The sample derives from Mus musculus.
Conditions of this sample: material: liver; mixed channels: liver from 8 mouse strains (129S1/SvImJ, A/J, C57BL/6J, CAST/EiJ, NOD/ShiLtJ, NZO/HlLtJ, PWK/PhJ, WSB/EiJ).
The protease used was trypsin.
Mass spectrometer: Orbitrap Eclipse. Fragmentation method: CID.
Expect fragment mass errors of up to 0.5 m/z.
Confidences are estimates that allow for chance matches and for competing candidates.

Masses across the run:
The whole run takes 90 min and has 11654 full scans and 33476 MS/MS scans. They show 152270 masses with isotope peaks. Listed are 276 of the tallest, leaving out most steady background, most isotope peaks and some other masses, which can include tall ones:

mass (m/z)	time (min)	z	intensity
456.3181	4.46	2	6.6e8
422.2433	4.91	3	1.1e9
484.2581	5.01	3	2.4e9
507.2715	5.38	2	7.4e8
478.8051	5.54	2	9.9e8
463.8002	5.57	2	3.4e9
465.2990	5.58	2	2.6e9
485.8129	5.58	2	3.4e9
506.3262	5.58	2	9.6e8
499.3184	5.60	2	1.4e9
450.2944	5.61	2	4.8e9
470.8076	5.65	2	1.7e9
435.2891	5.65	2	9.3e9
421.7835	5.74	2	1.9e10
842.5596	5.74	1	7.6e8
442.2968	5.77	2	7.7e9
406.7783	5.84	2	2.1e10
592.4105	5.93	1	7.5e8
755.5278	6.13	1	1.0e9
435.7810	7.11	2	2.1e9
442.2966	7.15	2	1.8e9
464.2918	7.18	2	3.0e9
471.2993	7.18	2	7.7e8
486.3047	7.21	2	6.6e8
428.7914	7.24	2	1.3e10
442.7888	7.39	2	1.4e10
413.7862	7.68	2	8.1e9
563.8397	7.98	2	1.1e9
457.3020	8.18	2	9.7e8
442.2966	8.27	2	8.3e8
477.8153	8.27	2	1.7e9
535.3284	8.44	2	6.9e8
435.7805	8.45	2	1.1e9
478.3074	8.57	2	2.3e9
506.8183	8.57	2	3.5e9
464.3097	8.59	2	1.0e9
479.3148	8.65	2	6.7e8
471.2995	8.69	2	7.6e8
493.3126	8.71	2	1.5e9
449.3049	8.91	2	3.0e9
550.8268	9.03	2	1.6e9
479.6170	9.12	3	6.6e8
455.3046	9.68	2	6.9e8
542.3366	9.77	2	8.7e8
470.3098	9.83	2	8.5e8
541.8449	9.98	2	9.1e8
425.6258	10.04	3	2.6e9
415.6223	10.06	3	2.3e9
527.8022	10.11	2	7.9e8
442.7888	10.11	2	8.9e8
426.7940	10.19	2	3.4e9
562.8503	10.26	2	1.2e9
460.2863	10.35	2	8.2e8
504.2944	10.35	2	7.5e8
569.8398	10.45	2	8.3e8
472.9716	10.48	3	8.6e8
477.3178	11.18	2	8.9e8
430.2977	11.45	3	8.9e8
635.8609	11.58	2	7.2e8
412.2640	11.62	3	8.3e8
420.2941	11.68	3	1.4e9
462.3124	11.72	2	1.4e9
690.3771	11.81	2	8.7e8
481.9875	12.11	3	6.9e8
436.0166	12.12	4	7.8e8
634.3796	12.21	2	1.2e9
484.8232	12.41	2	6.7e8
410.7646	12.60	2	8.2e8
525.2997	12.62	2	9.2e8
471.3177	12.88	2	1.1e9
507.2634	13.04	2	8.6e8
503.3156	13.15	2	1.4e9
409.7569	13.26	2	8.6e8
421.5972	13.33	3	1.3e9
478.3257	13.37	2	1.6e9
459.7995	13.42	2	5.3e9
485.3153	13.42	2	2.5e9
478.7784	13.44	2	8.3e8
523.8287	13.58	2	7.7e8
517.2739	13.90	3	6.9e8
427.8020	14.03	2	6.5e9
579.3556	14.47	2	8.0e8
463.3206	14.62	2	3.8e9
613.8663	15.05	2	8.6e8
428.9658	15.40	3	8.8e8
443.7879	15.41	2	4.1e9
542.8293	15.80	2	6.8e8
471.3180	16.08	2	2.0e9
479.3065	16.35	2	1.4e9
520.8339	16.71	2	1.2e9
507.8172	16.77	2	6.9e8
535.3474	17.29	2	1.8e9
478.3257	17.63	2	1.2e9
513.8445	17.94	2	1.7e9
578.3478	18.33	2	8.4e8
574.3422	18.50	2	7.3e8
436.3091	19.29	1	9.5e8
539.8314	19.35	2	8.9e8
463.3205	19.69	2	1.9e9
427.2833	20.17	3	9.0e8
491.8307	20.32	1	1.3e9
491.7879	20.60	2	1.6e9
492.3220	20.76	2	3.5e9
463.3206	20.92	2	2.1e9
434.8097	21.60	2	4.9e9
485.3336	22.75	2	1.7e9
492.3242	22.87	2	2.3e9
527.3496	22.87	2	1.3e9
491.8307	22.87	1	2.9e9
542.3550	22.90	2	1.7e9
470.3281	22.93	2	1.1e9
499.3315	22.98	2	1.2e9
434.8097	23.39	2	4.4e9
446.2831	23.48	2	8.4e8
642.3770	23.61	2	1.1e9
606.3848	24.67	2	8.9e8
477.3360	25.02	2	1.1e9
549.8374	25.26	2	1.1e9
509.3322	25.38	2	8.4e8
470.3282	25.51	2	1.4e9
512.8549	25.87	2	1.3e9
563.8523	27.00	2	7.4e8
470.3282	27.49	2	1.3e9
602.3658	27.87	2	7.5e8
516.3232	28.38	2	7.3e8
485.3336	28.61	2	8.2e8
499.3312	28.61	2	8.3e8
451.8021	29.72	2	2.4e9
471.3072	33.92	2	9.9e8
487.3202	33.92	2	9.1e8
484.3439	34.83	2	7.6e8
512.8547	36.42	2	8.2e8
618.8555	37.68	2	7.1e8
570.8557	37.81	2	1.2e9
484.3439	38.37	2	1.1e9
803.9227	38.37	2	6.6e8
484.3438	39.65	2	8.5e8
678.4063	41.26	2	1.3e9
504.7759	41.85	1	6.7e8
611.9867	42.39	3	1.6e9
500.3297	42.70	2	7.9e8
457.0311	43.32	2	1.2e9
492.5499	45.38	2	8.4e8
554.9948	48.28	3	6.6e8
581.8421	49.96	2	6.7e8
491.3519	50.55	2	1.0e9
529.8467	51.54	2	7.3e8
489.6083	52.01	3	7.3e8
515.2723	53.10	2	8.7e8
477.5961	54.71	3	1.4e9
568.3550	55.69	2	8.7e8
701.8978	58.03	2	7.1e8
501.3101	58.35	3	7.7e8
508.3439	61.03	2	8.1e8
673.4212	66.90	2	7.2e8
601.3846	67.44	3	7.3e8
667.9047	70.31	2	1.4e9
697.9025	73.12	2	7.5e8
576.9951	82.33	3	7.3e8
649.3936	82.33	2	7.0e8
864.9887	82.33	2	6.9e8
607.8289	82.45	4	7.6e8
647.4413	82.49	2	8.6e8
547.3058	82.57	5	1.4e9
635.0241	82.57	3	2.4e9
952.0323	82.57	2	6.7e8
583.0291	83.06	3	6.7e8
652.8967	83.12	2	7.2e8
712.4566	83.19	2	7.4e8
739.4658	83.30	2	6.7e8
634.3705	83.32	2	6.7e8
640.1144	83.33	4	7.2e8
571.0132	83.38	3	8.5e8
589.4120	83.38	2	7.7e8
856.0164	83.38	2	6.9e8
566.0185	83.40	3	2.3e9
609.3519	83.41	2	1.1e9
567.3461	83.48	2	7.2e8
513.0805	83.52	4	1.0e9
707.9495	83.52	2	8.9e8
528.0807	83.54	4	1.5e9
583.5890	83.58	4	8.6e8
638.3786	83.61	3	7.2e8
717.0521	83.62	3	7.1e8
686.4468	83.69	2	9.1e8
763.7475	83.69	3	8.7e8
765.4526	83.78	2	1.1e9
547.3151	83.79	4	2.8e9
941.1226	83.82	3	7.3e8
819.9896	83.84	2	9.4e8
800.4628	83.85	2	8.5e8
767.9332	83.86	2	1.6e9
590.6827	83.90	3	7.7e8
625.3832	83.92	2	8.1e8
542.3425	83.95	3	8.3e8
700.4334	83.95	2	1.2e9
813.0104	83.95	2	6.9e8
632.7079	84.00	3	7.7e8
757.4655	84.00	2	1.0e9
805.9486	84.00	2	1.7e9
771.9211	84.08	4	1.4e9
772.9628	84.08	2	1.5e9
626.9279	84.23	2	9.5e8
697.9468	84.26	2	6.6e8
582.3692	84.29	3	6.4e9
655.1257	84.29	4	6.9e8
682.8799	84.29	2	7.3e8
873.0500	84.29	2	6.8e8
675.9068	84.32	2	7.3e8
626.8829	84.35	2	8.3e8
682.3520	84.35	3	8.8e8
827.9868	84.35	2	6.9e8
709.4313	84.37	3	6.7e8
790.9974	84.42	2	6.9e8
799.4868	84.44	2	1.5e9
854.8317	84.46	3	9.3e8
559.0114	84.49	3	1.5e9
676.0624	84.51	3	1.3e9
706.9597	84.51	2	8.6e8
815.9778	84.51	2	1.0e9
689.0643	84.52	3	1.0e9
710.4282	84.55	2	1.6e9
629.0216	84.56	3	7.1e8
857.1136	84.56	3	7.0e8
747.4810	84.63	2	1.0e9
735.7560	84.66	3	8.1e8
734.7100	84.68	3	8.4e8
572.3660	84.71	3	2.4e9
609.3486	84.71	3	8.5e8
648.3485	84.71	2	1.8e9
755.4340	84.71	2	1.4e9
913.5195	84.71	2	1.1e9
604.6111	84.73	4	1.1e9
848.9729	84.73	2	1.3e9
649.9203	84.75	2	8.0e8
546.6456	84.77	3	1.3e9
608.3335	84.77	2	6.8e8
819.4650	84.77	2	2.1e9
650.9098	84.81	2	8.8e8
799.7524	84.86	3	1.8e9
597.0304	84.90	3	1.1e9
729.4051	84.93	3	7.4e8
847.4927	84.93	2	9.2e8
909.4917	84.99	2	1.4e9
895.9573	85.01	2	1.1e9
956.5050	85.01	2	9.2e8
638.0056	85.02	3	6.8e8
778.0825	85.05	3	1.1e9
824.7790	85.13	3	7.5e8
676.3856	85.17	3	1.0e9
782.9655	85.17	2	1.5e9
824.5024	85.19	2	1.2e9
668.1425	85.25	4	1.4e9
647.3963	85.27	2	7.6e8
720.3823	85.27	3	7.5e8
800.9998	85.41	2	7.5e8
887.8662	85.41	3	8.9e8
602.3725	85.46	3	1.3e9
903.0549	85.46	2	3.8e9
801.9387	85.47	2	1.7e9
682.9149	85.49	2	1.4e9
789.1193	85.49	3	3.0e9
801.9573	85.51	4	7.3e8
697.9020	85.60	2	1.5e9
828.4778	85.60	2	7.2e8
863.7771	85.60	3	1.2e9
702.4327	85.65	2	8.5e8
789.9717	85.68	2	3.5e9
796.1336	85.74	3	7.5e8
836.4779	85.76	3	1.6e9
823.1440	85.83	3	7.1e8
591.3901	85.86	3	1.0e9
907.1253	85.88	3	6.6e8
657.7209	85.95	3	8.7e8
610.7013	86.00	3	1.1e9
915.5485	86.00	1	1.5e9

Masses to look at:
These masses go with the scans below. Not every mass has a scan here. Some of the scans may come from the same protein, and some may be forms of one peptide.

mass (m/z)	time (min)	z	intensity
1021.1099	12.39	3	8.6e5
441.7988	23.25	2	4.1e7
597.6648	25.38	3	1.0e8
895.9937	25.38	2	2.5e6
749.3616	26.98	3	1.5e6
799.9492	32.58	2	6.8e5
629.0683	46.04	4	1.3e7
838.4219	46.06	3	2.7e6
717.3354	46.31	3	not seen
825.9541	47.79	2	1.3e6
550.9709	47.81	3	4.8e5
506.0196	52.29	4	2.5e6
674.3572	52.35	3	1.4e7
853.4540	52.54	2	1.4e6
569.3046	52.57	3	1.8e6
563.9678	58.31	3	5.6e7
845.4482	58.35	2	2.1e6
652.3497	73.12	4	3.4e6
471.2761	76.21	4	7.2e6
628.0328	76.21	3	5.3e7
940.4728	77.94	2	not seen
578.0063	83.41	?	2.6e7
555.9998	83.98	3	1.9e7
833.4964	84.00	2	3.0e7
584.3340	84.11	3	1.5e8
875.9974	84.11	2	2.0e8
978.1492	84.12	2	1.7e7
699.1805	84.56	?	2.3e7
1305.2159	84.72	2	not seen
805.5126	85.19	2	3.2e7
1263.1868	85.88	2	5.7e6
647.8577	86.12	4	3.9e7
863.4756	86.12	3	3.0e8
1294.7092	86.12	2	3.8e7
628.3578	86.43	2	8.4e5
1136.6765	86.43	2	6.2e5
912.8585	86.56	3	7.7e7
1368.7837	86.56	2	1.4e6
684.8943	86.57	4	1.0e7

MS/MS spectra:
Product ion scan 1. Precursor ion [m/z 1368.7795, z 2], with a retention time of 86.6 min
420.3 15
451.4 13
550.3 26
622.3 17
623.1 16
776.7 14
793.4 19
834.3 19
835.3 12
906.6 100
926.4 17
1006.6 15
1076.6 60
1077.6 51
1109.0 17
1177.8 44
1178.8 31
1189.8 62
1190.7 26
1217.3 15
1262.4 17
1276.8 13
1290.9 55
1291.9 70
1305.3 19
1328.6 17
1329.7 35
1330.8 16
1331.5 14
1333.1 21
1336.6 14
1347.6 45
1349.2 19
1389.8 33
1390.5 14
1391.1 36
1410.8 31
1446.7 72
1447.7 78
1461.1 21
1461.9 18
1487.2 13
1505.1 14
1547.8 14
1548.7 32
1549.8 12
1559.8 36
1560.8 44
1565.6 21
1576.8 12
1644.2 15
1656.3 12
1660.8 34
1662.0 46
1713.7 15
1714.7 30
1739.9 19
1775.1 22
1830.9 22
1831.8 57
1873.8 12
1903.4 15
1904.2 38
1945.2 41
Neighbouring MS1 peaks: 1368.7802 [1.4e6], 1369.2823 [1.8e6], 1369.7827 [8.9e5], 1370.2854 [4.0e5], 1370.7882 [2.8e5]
Fragment ions: 451.4 = y1 | 550.3 = y2 | 793.4 = y4 | 906.6 = y5 | 1177.8 = y8 | 1290.9 = y9 | 1389.8 = y10 | 1461.1 = y11 | 1547.8 = y12 | 1109.0 = y18++ | 420.3 = b1 | 622.3 = b3 | 834.3 = b5 | 1189.8 = b8 | 1276.8 = b9 | 1347.6 = b10 | 1446.7 = b11 | 1559.8 = b12 | 1830.9 = b15 | 1329.7 = b10-H2O | 1076.6 = y7 or b7 | 1660.8 = b13 or y13 | 835.3 = b5 M+1 | 1178.8 = y8 M+1 | 1190.7 = b8 M+1 | 1330.8 = b10-H2O M+1 | 1447.7 = b11 M+1 | 1461.9 = y11 M+1
Proposed peptide: [+304.2071]-DTTPDELLSAVLTAVLQDVK[+304.2071]
Confidence: 0.99
From: 3-ketoacyl-CoA thiolase B, peroxisomal (Acaa1b, Q8VCH0)

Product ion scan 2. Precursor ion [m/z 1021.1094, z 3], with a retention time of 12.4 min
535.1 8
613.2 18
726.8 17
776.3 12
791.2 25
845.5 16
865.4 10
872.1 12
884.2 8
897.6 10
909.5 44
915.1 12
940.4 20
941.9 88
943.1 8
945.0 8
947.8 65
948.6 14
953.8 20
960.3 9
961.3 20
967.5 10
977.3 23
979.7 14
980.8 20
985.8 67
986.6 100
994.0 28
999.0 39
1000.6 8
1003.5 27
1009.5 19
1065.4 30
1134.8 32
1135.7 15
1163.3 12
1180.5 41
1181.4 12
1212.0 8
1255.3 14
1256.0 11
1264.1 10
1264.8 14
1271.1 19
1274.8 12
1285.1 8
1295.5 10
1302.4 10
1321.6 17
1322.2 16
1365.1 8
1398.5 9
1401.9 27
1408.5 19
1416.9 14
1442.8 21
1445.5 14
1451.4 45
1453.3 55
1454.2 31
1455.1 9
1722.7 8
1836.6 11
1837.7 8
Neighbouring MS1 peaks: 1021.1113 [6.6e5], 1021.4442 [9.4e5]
Fragment ions: 909.5 = y9 | 1065.4 = y10 | 1180.5 = y11 | 1295.5 = y12 | 1836.6 = y17 | 1264.1 = y20++ | 1321.6 = y21++ | 535.1 = b2 | 726.8 = b7++ | 791.2 = b8++ | 884.2 = b10++ | 941.9 = b11++ | 999.0 = b12++ | 1134.8 = b14++ | 1271.1 = b17++ | 947.8 = b20+++ | 776.3 = y8-H2O | 1181.4 = y11 M+1 | 1837.7 = y17 M+1
Proposed peptide: [+304.2071]-DDEK[+304.2071]EPEEGEDDRDSANGEDDS
Confidence: 0.99
From: Heterogeneous nuclear ribonucleoproteins C1/C2 (Hnrnpc, Q9Z204)

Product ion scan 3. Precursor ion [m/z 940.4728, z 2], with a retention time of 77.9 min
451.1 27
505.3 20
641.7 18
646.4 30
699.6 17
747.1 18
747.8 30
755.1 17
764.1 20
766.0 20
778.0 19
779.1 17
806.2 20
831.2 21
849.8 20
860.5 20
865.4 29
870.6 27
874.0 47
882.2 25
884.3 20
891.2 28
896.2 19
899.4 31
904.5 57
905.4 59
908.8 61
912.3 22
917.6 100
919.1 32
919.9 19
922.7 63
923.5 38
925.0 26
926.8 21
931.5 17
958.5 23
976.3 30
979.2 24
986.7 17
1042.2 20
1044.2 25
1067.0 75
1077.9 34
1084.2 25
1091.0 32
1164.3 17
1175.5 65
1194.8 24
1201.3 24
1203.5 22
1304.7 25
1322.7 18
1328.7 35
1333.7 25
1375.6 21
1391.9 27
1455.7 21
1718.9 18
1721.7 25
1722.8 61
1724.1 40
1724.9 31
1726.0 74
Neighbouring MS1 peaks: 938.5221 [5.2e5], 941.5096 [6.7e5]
Fragment ions: -
Proposed peptide: none found

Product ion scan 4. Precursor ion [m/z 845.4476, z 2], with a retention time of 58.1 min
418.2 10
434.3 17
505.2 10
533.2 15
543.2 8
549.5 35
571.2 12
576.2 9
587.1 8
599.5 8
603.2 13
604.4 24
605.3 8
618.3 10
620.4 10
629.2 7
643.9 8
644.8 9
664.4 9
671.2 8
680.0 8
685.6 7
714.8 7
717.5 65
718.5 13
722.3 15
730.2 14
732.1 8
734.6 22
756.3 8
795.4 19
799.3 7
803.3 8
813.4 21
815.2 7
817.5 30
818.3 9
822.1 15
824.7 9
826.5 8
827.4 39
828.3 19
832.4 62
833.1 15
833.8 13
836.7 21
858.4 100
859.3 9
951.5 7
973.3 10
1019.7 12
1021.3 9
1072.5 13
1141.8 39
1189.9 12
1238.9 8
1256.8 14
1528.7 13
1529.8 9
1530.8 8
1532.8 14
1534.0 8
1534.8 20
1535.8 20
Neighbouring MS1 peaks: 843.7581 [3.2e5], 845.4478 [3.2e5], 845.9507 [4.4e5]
Fragment ions: 549.5 = y5 | 664.4 = y6 | 858.4 = y8 | 973.3 = y9 | 1072.5 = y10 | 1256.8 = y12 | 629.2 = y12++ | 434.3 = b1 | 505.2 = b2 | 618.3 = b3 | 717.5 = b4 | 832.4 = b5 | 1141.8 = b8 | 730.2 = b11++ | 951.5 = b6-H2O | 685.6 = b10-H2O++ | 836.7 = p-H2O++ | 718.5 = b4 M+1 | 859.3 = y8 M+1
Proposed peptide: [+304.2071]-EALVDHGDVFAGR
Confidence: 0.99
From: Cytochrome P450 2C54 (Cyp2c54, Q6XVG2)

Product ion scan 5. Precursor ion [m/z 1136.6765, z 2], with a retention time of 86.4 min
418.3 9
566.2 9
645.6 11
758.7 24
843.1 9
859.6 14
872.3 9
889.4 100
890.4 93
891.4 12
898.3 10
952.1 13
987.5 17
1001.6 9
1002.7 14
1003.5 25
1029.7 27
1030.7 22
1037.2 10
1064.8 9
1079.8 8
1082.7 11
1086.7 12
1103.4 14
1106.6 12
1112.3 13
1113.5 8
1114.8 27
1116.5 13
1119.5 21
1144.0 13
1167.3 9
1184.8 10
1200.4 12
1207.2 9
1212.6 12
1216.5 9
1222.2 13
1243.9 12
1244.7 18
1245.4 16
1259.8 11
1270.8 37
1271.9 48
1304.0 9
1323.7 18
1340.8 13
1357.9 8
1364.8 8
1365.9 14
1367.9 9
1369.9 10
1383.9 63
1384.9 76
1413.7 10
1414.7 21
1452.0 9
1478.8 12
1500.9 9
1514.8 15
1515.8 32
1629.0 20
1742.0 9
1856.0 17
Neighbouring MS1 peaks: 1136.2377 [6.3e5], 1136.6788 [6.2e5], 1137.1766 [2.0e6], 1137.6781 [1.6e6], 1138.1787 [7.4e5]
Fragment ions: 889.4 = y7 | 1002.7 = y8 | 1243.9 = y10 | 1413.7 = y12 | 1514.8 = y13 | 418.3 = b1 | 645.6 = b3 | 758.7 = b4 | 859.6 = b5 | 1029.7 = b7 | 1270.8 = b9 | 1383.9 = b10 | 1365.9 = b10-H2O | 566.2 = y4 or y9++ | 1030.7 = b7 M+1
Proposed peptide: [+304.2071]-LNLLTGLLQLPPELMFR
Confidence: 0.99
From: 2-oxoadipate dehydrogenase complex component E1 (Dhtkd1, A2ATU0)

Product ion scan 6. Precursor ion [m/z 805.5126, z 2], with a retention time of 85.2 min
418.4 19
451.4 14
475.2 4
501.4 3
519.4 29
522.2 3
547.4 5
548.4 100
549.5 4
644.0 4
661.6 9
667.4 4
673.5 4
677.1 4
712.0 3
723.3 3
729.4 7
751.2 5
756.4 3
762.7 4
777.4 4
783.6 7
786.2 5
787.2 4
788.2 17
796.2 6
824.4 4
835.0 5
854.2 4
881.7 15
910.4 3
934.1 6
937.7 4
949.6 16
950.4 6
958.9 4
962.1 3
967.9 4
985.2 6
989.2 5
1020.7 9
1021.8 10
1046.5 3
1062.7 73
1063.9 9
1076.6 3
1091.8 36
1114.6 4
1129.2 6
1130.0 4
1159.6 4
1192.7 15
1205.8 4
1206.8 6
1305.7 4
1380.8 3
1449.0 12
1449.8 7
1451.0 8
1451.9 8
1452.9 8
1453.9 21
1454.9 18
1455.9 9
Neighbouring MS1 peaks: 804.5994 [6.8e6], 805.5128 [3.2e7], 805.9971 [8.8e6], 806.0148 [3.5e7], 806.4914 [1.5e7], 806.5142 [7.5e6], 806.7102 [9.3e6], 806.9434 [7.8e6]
Fragment ions: 451.4 = y1 | 548.4 = y2 | 661.6 = y3 | 881.7 = y5 | 1091.8 = y7 | 1192.7 = y8 | 418.4 = b1 | 519.4 = b2 | 729.4 = b4 | 949.6 = b6 | 1062.7 = b7 | 1159.6 = b8 | 501.4 = b2-H2O | 549.5 = y2 M+1 | 950.4 = b6 M+1
Proposed peptide: [+304.2071]-LTPIGYIPK[+304.2071]
Confidence: 0.99
From: Phosphoenolpyruvate carboxykinase, cytosolic [GTP] (Pck1, Q9Z2V4)

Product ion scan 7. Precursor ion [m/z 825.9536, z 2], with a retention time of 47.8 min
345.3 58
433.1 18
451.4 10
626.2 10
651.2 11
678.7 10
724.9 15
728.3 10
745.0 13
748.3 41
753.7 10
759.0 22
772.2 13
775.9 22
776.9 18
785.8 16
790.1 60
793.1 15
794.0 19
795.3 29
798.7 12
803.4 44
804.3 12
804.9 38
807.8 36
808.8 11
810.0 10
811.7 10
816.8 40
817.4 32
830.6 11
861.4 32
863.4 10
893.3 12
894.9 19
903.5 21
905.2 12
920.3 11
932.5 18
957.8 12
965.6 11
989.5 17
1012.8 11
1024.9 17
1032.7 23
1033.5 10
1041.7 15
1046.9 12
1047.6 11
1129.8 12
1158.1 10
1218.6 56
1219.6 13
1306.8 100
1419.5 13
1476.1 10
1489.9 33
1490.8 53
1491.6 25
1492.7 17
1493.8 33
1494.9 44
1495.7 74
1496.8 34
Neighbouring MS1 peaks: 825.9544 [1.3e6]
Fragment ions: 345.3 = y3 | 790.1 = y8 | 903.5 = y9 | 1032.7 = y10 | 1218.6 = y12 | 433.1 = b1 | 748.3 = b4 | 861.4 = b5 | 932.5 = b6 | 989.5 = b7 | 1306.8 = b10 | 816.8 = p-H2O++ | 1033.5 = y10 M+1 | 1219.6 = y12 M+1
Proposed peptide: [+304.2071]-QSVEIAGTTDGIR
Confidence: 0.99
From: Long-chain-fatty-acid--CoA ligase 1 (Acsl1, P41216)

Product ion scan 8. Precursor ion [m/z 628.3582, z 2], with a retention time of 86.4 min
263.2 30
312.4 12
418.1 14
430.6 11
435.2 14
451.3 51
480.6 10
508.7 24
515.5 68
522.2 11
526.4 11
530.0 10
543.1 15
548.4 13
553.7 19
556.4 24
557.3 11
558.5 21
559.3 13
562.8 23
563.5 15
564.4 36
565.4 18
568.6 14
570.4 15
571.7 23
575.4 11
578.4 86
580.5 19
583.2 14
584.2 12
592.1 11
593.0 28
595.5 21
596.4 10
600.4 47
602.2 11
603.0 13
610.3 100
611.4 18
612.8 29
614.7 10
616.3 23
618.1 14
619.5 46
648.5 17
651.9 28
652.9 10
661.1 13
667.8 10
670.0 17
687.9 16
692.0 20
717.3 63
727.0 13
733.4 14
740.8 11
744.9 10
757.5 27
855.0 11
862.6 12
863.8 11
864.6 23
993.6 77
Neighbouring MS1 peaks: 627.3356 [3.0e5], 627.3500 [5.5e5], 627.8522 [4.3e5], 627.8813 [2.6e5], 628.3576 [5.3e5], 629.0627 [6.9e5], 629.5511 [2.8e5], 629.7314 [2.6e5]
Fragment ions: -
Proposed peptide: no confident match

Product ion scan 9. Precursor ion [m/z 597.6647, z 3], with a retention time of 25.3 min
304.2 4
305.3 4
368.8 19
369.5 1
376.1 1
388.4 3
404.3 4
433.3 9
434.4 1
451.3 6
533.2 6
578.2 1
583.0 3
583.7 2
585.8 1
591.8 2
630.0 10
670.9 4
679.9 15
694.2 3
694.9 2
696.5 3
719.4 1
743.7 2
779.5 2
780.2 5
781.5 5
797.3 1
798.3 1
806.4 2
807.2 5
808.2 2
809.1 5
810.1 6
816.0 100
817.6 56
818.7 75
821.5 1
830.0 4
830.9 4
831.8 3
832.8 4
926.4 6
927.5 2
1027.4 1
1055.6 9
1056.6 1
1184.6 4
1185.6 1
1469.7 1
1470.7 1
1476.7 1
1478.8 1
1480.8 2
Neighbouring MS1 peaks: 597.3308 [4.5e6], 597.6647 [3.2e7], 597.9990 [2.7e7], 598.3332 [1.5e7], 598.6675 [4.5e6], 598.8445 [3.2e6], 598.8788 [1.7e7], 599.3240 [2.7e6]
Fragment ions: 451.3 = y1 | 304.2 = y2++ | 368.8 = y3++ | 630.0 = y7++ | 404.3 = b1 | 533.2 = b2 | 696.5 = b3 | 926.4 = b5 | 1055.6 = b6 | 1184.6 = b7 | 670.9 = b8++ | 433.3 = y4++ or y1-H2O | 927.5 = b5 M+1 | 1056.6 = b6 M+1 | 1185.6 = b7 M+1
Proposed peptide: [+304.2071]-VEYTEEERK[+304.2071]
Confidence: 0.99
From: Phenylalanine-4-hydroxylase (Pah, P16331)

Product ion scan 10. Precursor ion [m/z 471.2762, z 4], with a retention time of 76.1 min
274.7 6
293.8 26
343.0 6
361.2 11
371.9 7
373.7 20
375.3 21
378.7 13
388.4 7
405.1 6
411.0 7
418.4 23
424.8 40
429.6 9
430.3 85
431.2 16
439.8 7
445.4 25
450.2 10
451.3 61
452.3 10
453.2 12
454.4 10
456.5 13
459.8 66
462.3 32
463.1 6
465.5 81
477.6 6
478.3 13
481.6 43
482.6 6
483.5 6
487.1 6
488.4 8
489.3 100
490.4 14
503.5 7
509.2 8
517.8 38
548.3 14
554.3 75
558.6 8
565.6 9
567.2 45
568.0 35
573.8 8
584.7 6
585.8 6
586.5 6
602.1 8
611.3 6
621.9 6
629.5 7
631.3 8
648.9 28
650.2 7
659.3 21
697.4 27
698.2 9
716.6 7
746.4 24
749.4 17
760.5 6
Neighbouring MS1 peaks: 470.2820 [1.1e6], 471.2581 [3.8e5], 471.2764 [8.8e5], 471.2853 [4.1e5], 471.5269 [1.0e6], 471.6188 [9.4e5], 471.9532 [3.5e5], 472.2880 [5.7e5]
Fragment ions: 451.3 = y1 | 517.8 = y6++ | 567.2 = y7++ | 378.7 = y7+++ | 648.9 = y8++ | 697.4 = y9++ | 465.5 = y9+++ | 418.4 = b1 | 489.3 = b2 | 749.4 = b4 | 424.8 = b5++ | 659.3 = b9++ | 716.6 = b10++ | 548.3 = y2-NH3 | 452.3 = y1 M+1 | 490.4 = b2 M+1
Proposed peptide: [+304.2071]-IAPYVAHNFNK[+304.2071]
Confidence: 0.99
From: Pyruvate carboxylase, mitochondrial (Pc, Q05920)

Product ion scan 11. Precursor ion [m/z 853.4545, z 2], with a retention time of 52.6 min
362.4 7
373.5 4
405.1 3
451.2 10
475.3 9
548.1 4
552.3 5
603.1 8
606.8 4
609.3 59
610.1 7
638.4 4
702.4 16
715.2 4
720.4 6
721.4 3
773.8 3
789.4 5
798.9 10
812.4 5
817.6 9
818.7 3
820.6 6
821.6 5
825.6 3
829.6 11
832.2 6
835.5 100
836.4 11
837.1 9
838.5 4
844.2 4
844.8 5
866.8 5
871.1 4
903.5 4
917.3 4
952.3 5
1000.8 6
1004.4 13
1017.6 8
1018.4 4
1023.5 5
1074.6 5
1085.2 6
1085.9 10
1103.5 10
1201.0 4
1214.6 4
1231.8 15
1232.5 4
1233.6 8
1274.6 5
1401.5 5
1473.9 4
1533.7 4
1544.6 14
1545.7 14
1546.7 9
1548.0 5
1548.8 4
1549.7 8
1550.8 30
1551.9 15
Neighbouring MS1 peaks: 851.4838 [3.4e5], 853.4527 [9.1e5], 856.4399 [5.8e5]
Fragment ions: 917.3 = y9 | 1004.4 = y10 | 1103.5 = y11 | 552.3 = y11++ | 1231.8 = y12 | 475.3 = b2 | 702.4 = b4 | 789.4 = b5 | 903.5 = b6 | 1017.6 = b7 | 1074.6 = b8 | 1274.6 = b10 | 1214.6 = y12-NH3 | 1018.4 = b7 M+1
Proposed peptide: [+304.2071]-GIQVSNNGPCLGSR
Confidence: 0.99
From: Long-chain-fatty-acid--CoA ligase 1 (Acsl1, P41216)

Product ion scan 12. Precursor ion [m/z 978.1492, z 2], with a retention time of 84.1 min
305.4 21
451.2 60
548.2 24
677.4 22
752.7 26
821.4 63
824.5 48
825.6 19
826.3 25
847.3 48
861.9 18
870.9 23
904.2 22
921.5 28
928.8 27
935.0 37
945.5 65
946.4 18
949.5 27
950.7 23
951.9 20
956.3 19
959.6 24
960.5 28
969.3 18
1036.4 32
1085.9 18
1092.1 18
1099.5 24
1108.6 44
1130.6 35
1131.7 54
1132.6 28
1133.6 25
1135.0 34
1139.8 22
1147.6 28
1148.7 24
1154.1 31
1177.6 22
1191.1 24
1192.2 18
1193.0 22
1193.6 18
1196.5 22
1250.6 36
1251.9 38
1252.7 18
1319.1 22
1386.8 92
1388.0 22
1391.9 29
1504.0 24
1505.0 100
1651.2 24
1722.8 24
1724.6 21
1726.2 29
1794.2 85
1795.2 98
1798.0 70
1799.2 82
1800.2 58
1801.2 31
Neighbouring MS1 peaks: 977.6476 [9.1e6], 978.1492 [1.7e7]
Fragment ions: 451.2 = y1 | 677.4 = y3 | 821.4 = y5 | 1130.6 = y8 | 824.5 = b2 | 921.5 = b3 | 1504.0 = b9 | 825.6 = b2 M+1
Proposed peptide: [+304.2071]-SK[+304.2071]PVLGSIIK[+304.2071] at M+1
Confidence: 0.80
From: Phenylalanine-4-hydroxylase (Pah, P16331), if the peptide is right

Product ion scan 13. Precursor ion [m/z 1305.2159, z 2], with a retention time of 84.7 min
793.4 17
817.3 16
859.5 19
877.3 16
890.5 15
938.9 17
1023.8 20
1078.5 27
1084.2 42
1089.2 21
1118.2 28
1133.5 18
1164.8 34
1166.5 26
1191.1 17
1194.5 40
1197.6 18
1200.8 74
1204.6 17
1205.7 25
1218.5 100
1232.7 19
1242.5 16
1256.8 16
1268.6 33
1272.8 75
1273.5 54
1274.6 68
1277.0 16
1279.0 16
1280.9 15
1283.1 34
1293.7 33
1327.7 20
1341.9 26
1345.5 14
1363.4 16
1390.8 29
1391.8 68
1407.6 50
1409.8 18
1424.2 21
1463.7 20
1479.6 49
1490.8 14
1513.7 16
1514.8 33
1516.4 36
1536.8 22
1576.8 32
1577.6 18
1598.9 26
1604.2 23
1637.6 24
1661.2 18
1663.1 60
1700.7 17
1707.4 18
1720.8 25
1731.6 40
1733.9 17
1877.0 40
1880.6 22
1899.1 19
Fragment ions: 793.4 = y4 | 1391.8 = y10 | 1490.8 = y11 | 1604.2 = y12 | 877.3 = b5 | 1218.5 = b8 | 859.5 = b5-H2O | 1598.9 = b12-H2O
Proposed peptide: [+304.2071]-GC[+57.0215]FHAEIVPVTTTVLNDK[+304.2071]
Confidence: 0.90
From: 3-ketoacyl-CoA thiolase B, peroxisomal (Acaa1b, Q8VCH0)

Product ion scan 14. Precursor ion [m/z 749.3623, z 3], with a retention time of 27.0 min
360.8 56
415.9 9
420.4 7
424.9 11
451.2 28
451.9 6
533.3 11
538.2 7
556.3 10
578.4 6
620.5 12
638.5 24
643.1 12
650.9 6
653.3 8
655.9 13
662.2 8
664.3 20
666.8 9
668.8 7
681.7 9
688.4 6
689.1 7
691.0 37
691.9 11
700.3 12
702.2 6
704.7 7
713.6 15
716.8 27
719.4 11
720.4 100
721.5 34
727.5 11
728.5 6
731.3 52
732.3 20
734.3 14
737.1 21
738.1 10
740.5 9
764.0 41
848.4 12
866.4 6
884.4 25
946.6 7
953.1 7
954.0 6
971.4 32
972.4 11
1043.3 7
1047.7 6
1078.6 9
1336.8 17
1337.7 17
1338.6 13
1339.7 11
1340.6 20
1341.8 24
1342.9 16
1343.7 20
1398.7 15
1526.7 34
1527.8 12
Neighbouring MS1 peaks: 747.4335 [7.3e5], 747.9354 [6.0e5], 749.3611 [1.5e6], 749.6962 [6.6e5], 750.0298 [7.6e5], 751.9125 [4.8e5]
Fragment ions: 451.2 = y1 | 720.4 = y4 | 360.8 = y4++ | 848.4 = y5 | 424.9 = y5++ | 638.5 = y10++ | 681.7 = y11++ | 884.4 = b5 | 971.4 = b6 | 664.3 = b10++ | 1398.7 = b11 | 1526.7 = b12 | 764.0 = b12++ | 866.4 = b5-H2O | 691.0 = b11-H2O++ | 578.4 = a3 | 721.5 = y4 M+1 | 972.4 = b6 M+1 | 1527.8 = b12 M+1
Proposed peptide: [+304.2071]-EDGDYSPN[+0.9840]GSAQPGDK[+304.2071]
Confidence: 0.80
From: 2-oxoadipate dehydrogenase complex component E1 (Dhtkd1, A2ATU0), if the peptide is right

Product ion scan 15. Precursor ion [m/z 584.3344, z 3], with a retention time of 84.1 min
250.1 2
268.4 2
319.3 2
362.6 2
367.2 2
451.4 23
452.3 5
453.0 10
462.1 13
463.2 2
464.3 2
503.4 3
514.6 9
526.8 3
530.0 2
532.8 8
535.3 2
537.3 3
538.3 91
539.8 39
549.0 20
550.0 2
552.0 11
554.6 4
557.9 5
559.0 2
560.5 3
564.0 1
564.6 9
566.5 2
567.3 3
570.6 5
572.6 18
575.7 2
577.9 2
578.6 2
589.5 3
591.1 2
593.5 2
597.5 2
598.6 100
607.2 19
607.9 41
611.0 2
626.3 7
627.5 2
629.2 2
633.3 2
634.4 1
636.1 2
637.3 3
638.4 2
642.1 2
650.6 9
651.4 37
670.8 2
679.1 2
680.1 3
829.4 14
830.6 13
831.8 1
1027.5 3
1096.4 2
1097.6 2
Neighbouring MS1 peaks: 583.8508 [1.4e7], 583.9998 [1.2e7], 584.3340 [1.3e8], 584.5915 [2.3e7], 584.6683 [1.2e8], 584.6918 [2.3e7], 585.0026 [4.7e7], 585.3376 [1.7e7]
Fragment ions: 451.4 = y1 | 538.3 = y2 | 637.3 = y3 | 319.3 = y3++ | 462.1 = y6++ | 535.3 = y7++ | 650.6 = y9++ | 829.4 = b4 | 1027.5 = b6 | 514.6 = b6++ | 557.9 = b7++ | 607.2 = b8++ | 453.0 = y6-H2O++ | 549.0 = b7-H2O++ | 598.6 = b8-H2O++ | 578.6 = p-H2O+++
Proposed peptide: [+304.2071]-FETFPTSVSK[+304.2071]
Confidence: 0.99
From: UDP-glucuronosyltransferase 2B17 (Ugt2b17, P17717)

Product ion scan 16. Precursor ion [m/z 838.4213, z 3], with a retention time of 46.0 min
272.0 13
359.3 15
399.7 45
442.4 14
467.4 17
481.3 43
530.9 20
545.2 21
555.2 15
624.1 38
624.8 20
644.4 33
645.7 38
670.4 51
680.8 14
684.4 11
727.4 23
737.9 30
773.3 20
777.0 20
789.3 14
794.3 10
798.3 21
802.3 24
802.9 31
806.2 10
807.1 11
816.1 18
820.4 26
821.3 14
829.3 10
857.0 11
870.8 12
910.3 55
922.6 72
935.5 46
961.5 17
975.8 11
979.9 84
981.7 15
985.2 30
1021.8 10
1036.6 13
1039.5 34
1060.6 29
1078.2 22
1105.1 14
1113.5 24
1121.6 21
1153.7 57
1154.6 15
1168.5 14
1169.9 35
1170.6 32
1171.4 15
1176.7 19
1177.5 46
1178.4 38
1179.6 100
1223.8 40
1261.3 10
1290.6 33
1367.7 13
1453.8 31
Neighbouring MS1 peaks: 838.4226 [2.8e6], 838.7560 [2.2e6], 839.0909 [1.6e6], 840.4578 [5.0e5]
Fragment ions: 359.3 = y3 | 545.2 = y5 | 644.4 = y6 | 773.3 = y7 | 910.3 = y8 | 1039.5 = y9 | 1153.7 = y10 | 1290.6 = y11 | 645.7 = y11++ | 1453.8 = y12 | 777.0 = y13++ | 922.6 = y16++ | 979.9 = y17++ | 1036.6 = y18++ | 442.4 = b1 | 670.4 = b3 | 798.3 = b5 | 399.7 = b5++ | 961.5 = b6 | 481.3 = b6++ | 1060.6 = b7 | 530.9 = b7++ | 1223.8 = b8 | 680.8 = b9++ | 737.9 = b10++ | 802.3 = b11++ | 870.8 = b12++ | 935.5 = b13++ | 624.1 = b13+++ | 985.2 = b14++ | 1078.2 = b16++ | 1113.5 = b17++ | 1169.9 = b18++ | 727.4 = b4 or y12++ | 1154.6 = y10 M+1
Proposed peptide: [+304.2071]-HIDGAYVYHNEHEVGEAIR
Confidence: 0.99
From: Aldo-keto reductase family 1 member D1 (Akr1d1, Q8VCX1)

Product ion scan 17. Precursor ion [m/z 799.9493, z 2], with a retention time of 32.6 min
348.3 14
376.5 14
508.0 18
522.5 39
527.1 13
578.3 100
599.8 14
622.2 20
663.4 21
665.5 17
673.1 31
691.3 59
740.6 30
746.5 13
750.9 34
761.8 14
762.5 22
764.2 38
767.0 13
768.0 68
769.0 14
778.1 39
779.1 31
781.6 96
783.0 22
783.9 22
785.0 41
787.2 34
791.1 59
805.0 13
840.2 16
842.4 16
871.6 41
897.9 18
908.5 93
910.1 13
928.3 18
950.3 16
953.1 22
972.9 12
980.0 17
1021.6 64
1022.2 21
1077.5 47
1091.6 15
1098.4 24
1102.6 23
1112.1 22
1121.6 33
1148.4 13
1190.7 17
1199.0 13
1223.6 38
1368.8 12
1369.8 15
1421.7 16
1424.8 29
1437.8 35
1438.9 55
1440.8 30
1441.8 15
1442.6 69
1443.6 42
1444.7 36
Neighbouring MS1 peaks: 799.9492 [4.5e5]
Fragment ions: 522.5 = y2 | 908.5 = y6 | 1021.6 = y7 | 1223.6 = y9 | 578.3 = b3 | 691.3 = b4 | 1077.5 = b8 | 1148.4 = b9 | 348.3 = a1 | 663.4 = a4 | 791.1 = p-H2O++
Proposed peptide: [+304.2071]-ASDIPSSDAK[+304.2071]
Confidence: 0.95
From: Ankycorbin (Rai14, Q9EP71)

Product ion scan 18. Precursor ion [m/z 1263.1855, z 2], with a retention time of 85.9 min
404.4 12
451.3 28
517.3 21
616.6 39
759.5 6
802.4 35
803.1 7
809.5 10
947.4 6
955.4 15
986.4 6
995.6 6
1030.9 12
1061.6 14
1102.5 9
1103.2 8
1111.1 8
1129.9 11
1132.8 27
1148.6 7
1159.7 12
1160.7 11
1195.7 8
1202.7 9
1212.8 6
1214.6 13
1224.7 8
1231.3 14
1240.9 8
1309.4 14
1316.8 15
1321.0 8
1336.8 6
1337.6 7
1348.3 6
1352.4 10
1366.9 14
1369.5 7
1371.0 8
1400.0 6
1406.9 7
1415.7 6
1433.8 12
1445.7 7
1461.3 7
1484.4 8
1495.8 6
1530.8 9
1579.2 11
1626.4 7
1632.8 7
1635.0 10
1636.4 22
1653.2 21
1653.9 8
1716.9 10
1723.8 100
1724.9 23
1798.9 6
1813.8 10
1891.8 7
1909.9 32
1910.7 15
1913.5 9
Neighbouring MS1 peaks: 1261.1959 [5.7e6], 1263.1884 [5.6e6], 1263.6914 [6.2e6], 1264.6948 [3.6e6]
Fragment ions: 451.3 = y1 | 809.5 = y4 | 995.6 = y5 | 1132.8 = y6 | 1366.9 = y8 | 1495.8 = y9 | 1723.8 = y11 | 1909.9 = y12 | 955.4 = y12++ | 1061.6 = y14++ | 404.4 = b1 | 517.3 = b2 | 616.6 = b3 | 802.4 = b4 | 1030.9 = b6 | 1159.7 = b7 | 1530.8 = b10 | 1716.9 = b11 | 1202.7 = y7-NH3 | 1891.8 = y12-H2O | 1724.9 = y11 M+1 | 1910.7 = y12 M+1
Proposed peptide: [+304.2071]-VLVWPMEFSHWMNIK[+304.2071]
Confidence: 0.99
From: UDP-glucuronosyltransferase 2B17 (Ugt2b17, P17717)

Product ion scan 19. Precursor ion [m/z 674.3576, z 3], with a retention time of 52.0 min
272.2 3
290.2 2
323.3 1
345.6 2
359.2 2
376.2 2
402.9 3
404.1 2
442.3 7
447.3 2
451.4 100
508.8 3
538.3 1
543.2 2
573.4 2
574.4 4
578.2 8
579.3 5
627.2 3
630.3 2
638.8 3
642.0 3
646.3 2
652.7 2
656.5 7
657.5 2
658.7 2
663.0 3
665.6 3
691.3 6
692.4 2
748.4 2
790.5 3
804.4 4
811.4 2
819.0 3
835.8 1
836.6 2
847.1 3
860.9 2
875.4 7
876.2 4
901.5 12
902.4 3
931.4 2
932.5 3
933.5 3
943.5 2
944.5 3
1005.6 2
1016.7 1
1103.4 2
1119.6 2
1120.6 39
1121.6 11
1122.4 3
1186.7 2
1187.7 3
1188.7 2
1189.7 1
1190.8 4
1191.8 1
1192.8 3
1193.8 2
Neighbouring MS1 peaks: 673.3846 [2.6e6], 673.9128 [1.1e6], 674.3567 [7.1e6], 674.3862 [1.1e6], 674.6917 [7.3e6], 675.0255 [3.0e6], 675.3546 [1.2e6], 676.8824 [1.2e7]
Fragment ions: 272.2 = y2 | 442.3 = y4 | 804.4 = y7 | 402.9 = y7++ | 901.5 = y8 | 451.4 = y8++ | 508.8 = y9++ | 573.4 = y10++ | 578.2 = b3 | 691.3 = b4 | 1005.6 = b7 | 1120.6 = b8 | 790.5 = b12++ | 819.0 = b13++ | 875.4 = b14++ | 692.4 = b4 M+1 | 902.4 = y8 M+1 | 1121.6 = b8 M+1
Proposed peptide: [+304.2071]-AAMLGQEDPPQHGLPR
Confidence: 0.99
From: Fatty acid synthase (Fasn, P19096)

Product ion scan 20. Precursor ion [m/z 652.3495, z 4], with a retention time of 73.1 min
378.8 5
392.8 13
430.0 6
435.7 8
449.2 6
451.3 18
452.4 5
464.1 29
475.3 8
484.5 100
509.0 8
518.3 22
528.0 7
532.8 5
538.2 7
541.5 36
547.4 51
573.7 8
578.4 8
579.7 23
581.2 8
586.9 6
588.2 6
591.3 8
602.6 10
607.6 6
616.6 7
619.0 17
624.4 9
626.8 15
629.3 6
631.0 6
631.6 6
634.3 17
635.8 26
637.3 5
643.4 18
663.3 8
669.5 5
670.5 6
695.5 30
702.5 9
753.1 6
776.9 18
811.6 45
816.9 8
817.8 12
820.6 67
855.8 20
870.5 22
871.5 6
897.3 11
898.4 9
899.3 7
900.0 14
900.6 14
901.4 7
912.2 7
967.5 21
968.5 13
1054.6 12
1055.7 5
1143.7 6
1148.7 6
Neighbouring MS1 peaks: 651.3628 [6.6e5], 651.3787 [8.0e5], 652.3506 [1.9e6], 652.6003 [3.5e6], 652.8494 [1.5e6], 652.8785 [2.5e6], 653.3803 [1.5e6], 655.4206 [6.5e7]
Fragment ions: 702.5 = y6 | 870.5 = y8 | 435.7 = y8++ | 967.5 = y9 | 484.5 = y9++ | 1054.6 = y10 | 528.0 = y10++ | 855.8 = y16++ | 912.2 = y17++ | 392.8 = b4++ | 897.3 = b5 | 591.3 = b8++ | 626.8 = b9++ | 695.5 = b10++ | 464.1 = b10+++ | 776.9 = b11++ | 820.6 = b12++ | 635.8 = b15+++ | 629.3 = b3-H2O | 547.4 = b12+++ or y15+++ | 811.6 = b20+++ or b12-H2O++ | 871.5 = y8 M+1 | 1055.7 = y10 M+1
Proposed peptide: [+304.2071]-LNDHLANVAHYSPPATNLQAR
Confidence: 0.99
From: 2-oxoadipate dehydrogenase complex component E1 (Dhtkd1, A2ATU0)

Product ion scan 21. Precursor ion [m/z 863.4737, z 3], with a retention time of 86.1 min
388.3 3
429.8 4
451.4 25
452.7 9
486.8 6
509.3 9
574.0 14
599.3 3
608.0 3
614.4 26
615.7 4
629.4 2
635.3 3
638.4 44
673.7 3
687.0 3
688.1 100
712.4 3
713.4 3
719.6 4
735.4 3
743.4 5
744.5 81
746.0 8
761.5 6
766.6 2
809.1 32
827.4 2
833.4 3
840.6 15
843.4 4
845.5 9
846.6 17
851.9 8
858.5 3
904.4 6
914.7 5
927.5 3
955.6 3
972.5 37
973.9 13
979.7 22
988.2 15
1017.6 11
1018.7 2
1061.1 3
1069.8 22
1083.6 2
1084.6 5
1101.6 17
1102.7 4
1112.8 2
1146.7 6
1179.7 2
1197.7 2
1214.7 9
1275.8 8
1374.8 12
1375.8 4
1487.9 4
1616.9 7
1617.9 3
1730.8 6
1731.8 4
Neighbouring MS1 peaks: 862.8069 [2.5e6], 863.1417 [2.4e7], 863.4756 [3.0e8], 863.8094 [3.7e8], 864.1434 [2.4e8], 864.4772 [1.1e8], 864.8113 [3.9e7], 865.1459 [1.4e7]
Fragment ions: 451.4 = y1 | 614.4 = y2 | 761.5 = y3 | 858.5 = y4 | 429.8 = y4++ | 972.5 = y5 | 486.8 = y5++ | 1101.6 = y6 | 1214.7 = y7 | 608.0 = y7++ | 719.6 = b4 | 833.4 = b5 | 904.4 = b6 | 452.7 = b6++ | 1017.6 = b7 | 509.3 = b7++ | 1146.7 = b8 | 574.0 = b8++ | 1275.8 = b9 | 638.4 = b9++ | 1374.8 = b10 | 688.1 = b10++ | 1487.9 = b11 | 744.5 = b11++ | 1616.9 = b12 | 809.1 = b12++ | 914.7 = b14++ | 988.2 = b15++ | 1069.8 = b16++ | 743.4 = y3-H2O | 840.6 = y4-H2O | 955.6 = y5-NH3 | 1083.6 = y6-H2O | 1084.6 = y6-NH3 | 1197.7 = y7-NH3 | 629.4 = b9-H2O++ | 735.4 = b11-H2O++ | 1018.7 = b7 M+1 | 1102.7 = y6 M+1 | 1375.8 = b10 M+1 | 1617.9 = b12 M+1
Proposed peptide: [+304.2071]-SDVLNALEEVIENPFYK[+304.2071]
Confidence: 0.99
From: UDP-glucuronosyltransferase 2B17 (Ugt2b17, P17717)

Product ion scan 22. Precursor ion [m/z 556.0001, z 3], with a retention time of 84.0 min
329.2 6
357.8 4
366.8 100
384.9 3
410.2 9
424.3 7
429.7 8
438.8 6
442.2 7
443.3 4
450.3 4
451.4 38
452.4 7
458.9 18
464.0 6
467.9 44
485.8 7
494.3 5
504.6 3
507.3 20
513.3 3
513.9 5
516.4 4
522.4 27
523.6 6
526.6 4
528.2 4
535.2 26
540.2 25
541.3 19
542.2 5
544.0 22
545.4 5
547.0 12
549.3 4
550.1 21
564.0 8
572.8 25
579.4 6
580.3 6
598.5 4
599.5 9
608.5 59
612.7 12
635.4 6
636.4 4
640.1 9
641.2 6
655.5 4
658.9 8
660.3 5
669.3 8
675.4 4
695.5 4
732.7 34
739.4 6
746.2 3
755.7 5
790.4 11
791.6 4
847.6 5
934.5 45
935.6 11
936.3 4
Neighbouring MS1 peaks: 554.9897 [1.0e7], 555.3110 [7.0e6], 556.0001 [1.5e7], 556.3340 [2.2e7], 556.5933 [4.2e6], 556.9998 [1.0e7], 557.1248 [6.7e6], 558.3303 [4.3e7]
Fragment ions: 451.4 = y1 | 522.4 = y2 | 635.4 = y3 | 732.7 = y4 | 366.8 = y4++ | 410.2 = y5++ | 438.8 = y6++ | 544.0 = y8++ | 580.3 = b3 | 790.4 = b5 | 847.6 = b6 | 934.5 = b7 | 467.9 = b7++ | 608.5 = b10++ | 458.9 = b7-H2O++ | 507.3 = b8-H2O++ | 599.5 = b10-H2O++ | 572.8 = b9++ or y9++ | 550.1 = p-H2O+++ | 452.4 = y1 M+1 | 523.6 = y2 M+1 | 935.6 = b7 M+1
Proposed peptide: [+304.2071]-SMGPLGSPLAK[+304.2071]
Confidence: 0.99
From: Phosphoenolpyruvate carboxykinase, cytosolic [GTP] (Pck1, Q9Z2V4)

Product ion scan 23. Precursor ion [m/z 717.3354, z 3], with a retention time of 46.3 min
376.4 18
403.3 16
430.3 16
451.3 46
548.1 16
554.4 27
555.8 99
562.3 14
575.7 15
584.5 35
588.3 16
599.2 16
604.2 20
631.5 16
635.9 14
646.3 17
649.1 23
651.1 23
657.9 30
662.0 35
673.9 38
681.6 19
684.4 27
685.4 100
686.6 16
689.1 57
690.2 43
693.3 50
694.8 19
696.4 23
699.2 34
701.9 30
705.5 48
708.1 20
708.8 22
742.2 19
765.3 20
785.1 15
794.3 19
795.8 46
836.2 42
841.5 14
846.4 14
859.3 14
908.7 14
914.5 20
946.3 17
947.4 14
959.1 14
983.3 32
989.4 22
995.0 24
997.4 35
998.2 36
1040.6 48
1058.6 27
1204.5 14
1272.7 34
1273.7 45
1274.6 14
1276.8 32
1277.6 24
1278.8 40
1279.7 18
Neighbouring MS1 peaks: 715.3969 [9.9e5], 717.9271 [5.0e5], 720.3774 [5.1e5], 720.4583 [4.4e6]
Fragment ions: 651.1 = y5 | 765.3 = y6 | 836.2 = y7 | 983.3 = y8 | 1040.6 = y9 | 604.2 = b4 | 555.8 = b8++ | 584.5 = b9++ | 657.9 = b10++ | 693.3 = b11++ | 684.4 = b11-H2O++
Proposed peptide: [+304.2071]-GNAGQTNYGFANST[+27.9949]MER
Confidence: 0.20
Alternative assignments: [+304.2071]-GNAGQTNYGFANS[+27.9949]TMER, probability 0.15
Same sequence; the site is what is uncertain.
From: Fatty acid synthase (Fasn, P19096), if the peptide is right

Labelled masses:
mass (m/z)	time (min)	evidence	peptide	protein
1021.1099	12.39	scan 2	[+304.2071]-DDEK[+304.2071]EPEEGEDDRDSANGEDDS	Hnrnpc
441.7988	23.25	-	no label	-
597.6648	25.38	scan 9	[+304.2071]-VEYTEEERK[+304.2071]	Pah
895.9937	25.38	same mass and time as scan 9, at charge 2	[+304.2071]-VEYTEEERK[+304.2071]	Pah
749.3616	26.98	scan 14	[+304.2071]-EDGDYSPN[+0.9840]GSAQPGDK[+304.2071] (uncertain)	Dhtkd1, if the peptide is right
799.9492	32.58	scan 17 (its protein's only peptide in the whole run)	[+304.2071]-ASDIPSSDAK[+304.2071]	Rai14 (rests on one peptide)
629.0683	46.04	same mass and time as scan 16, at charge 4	[+304.2071]-HIDGAYVYHNEHEVGEAIR	Akr1d1
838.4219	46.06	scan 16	[+304.2071]-HIDGAYVYHNEHEVGEAIR	Akr1d1
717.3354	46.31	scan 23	[+304.2071]-GNAGQTNYGFANST[+27.9949]MER (only a guess)	Fasn, if the peptide is right
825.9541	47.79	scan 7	[+304.2071]-QSVEIAGTTDGIR	Acsl1
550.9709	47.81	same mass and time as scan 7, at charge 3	[+304.2071]-QSVEIAGTTDGIR	Acsl1
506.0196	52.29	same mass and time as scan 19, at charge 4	[+304.2071]-AAMLGQEDPPQHGLPR	Fasn
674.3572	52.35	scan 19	[+304.2071]-AAMLGQEDPPQHGLPR	Fasn
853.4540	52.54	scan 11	[+304.2071]-GIQVSNNGPCLGSR	Acsl1
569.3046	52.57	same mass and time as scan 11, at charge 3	[+304.2071]-GIQVSNNGPCLGSR	Acsl1
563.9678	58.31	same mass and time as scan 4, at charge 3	[+304.2071]-EALVDHGDVFAGR	Cyp2c54
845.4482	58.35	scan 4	[+304.2071]-EALVDHGDVFAGR	Cyp2c54
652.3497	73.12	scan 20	[+304.2071]-LNDHLANVAHYSPPATNLQAR	Dhtkd1
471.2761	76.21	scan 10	[+304.2071]-IAPYVAHNFNK[+304.2071]	Pc
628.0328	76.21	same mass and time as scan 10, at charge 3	[+304.2071]-IAPYVAHNFNK[+304.2071]	Pc
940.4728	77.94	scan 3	no label	-
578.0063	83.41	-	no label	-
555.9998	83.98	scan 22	[+304.2071]-SMGPLGSPLAK[+304.2071]	Pck1
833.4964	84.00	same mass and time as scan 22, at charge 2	[+304.2071]-SMGPLGSPLAK[+304.2071]	Pck1
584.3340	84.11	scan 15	[+304.2071]-FETFPTSVSK[+304.2071]	Ugt2b17
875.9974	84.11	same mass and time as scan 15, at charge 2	[+304.2071]-FETFPTSVSK[+304.2071]	Ugt2b17
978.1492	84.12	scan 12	[+304.2071]-SK[+304.2071]PVLGSIIK[+304.2071] at M+1 (uncertain)	Pah, if the peptide is right
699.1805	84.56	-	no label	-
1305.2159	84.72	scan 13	[+304.2071]-GC[+57.0215]FHAEIVPVTTTVLNDK[+304.2071]	Acaa1b
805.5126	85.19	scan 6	[+304.2071]-LTPIGYIPK[+304.2071]	Pck1
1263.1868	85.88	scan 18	[+304.2071]-VLVWPMEFSHWMNIK[+304.2071]	Ugt2b17
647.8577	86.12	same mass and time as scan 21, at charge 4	[+304.2071]-SDVLNALEEVIENPFYK[+304.2071]	Ugt2b17
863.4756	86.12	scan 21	[+304.2071]-SDVLNALEEVIENPFYK[+304.2071]	Ugt2b17
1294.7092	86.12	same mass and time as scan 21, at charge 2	[+304.2071]-SDVLNALEEVIENPFYK[+304.2071]	Ugt2b17
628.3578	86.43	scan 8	no label	-
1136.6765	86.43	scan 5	[+304.2071]-LNLLTGLLQLPPELMFR	Dhtkd1
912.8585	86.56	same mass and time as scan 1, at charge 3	[+304.2071]-DTTPDELLSAVLTAVLQDVK[+304.2071]	Acaa1b
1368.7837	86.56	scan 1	[+304.2071]-DTTPDELLSAVLTAVLQDVK[+304.2071]	Acaa1b
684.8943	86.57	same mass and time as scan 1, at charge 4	[+304.2071]-DTTPDELLSAVLTAVLQDVK[+304.2071]	Acaa1b

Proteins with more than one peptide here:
- Scans 1 and 13: 2 peptides of 3-ketoacyl-CoA thiolase B, peroxisomal (Acaa1b, Q8VCH0). These scans cover residues 58-77 and 217-234 of its 424 residues.
- Scans 5 and 20: 2 peptides of 2-oxoadipate dehydrogenase complex component E1 (Dhtkd1, A2ATU0). These scans cover residues 228-244 and 489-509 of its 921 residues. Scan 14 may belong here too.
- Scans 6 and 22: 2 peptides of Phosphoenolpyruvate carboxykinase, cytosolic [GTP] (Pck1, Q9Z2V4). These scans cover residues 145-155 and 552-560 of its 622 residues.
- Scans 7 and 11: 2 peptides of Long-chain-fatty-acid--CoA ligase 1 (Acsl1, P41216). These scans cover residues 60-72 and 100-113 of its 699 residues.
- Scans 15, 18 and 21: 3 peptides of UDP-glucuronosyltransferase 2B17 (Ugt2b17, P17717). These scans cover residues 26-40, 74-83 and 424-440 of its 530 residues.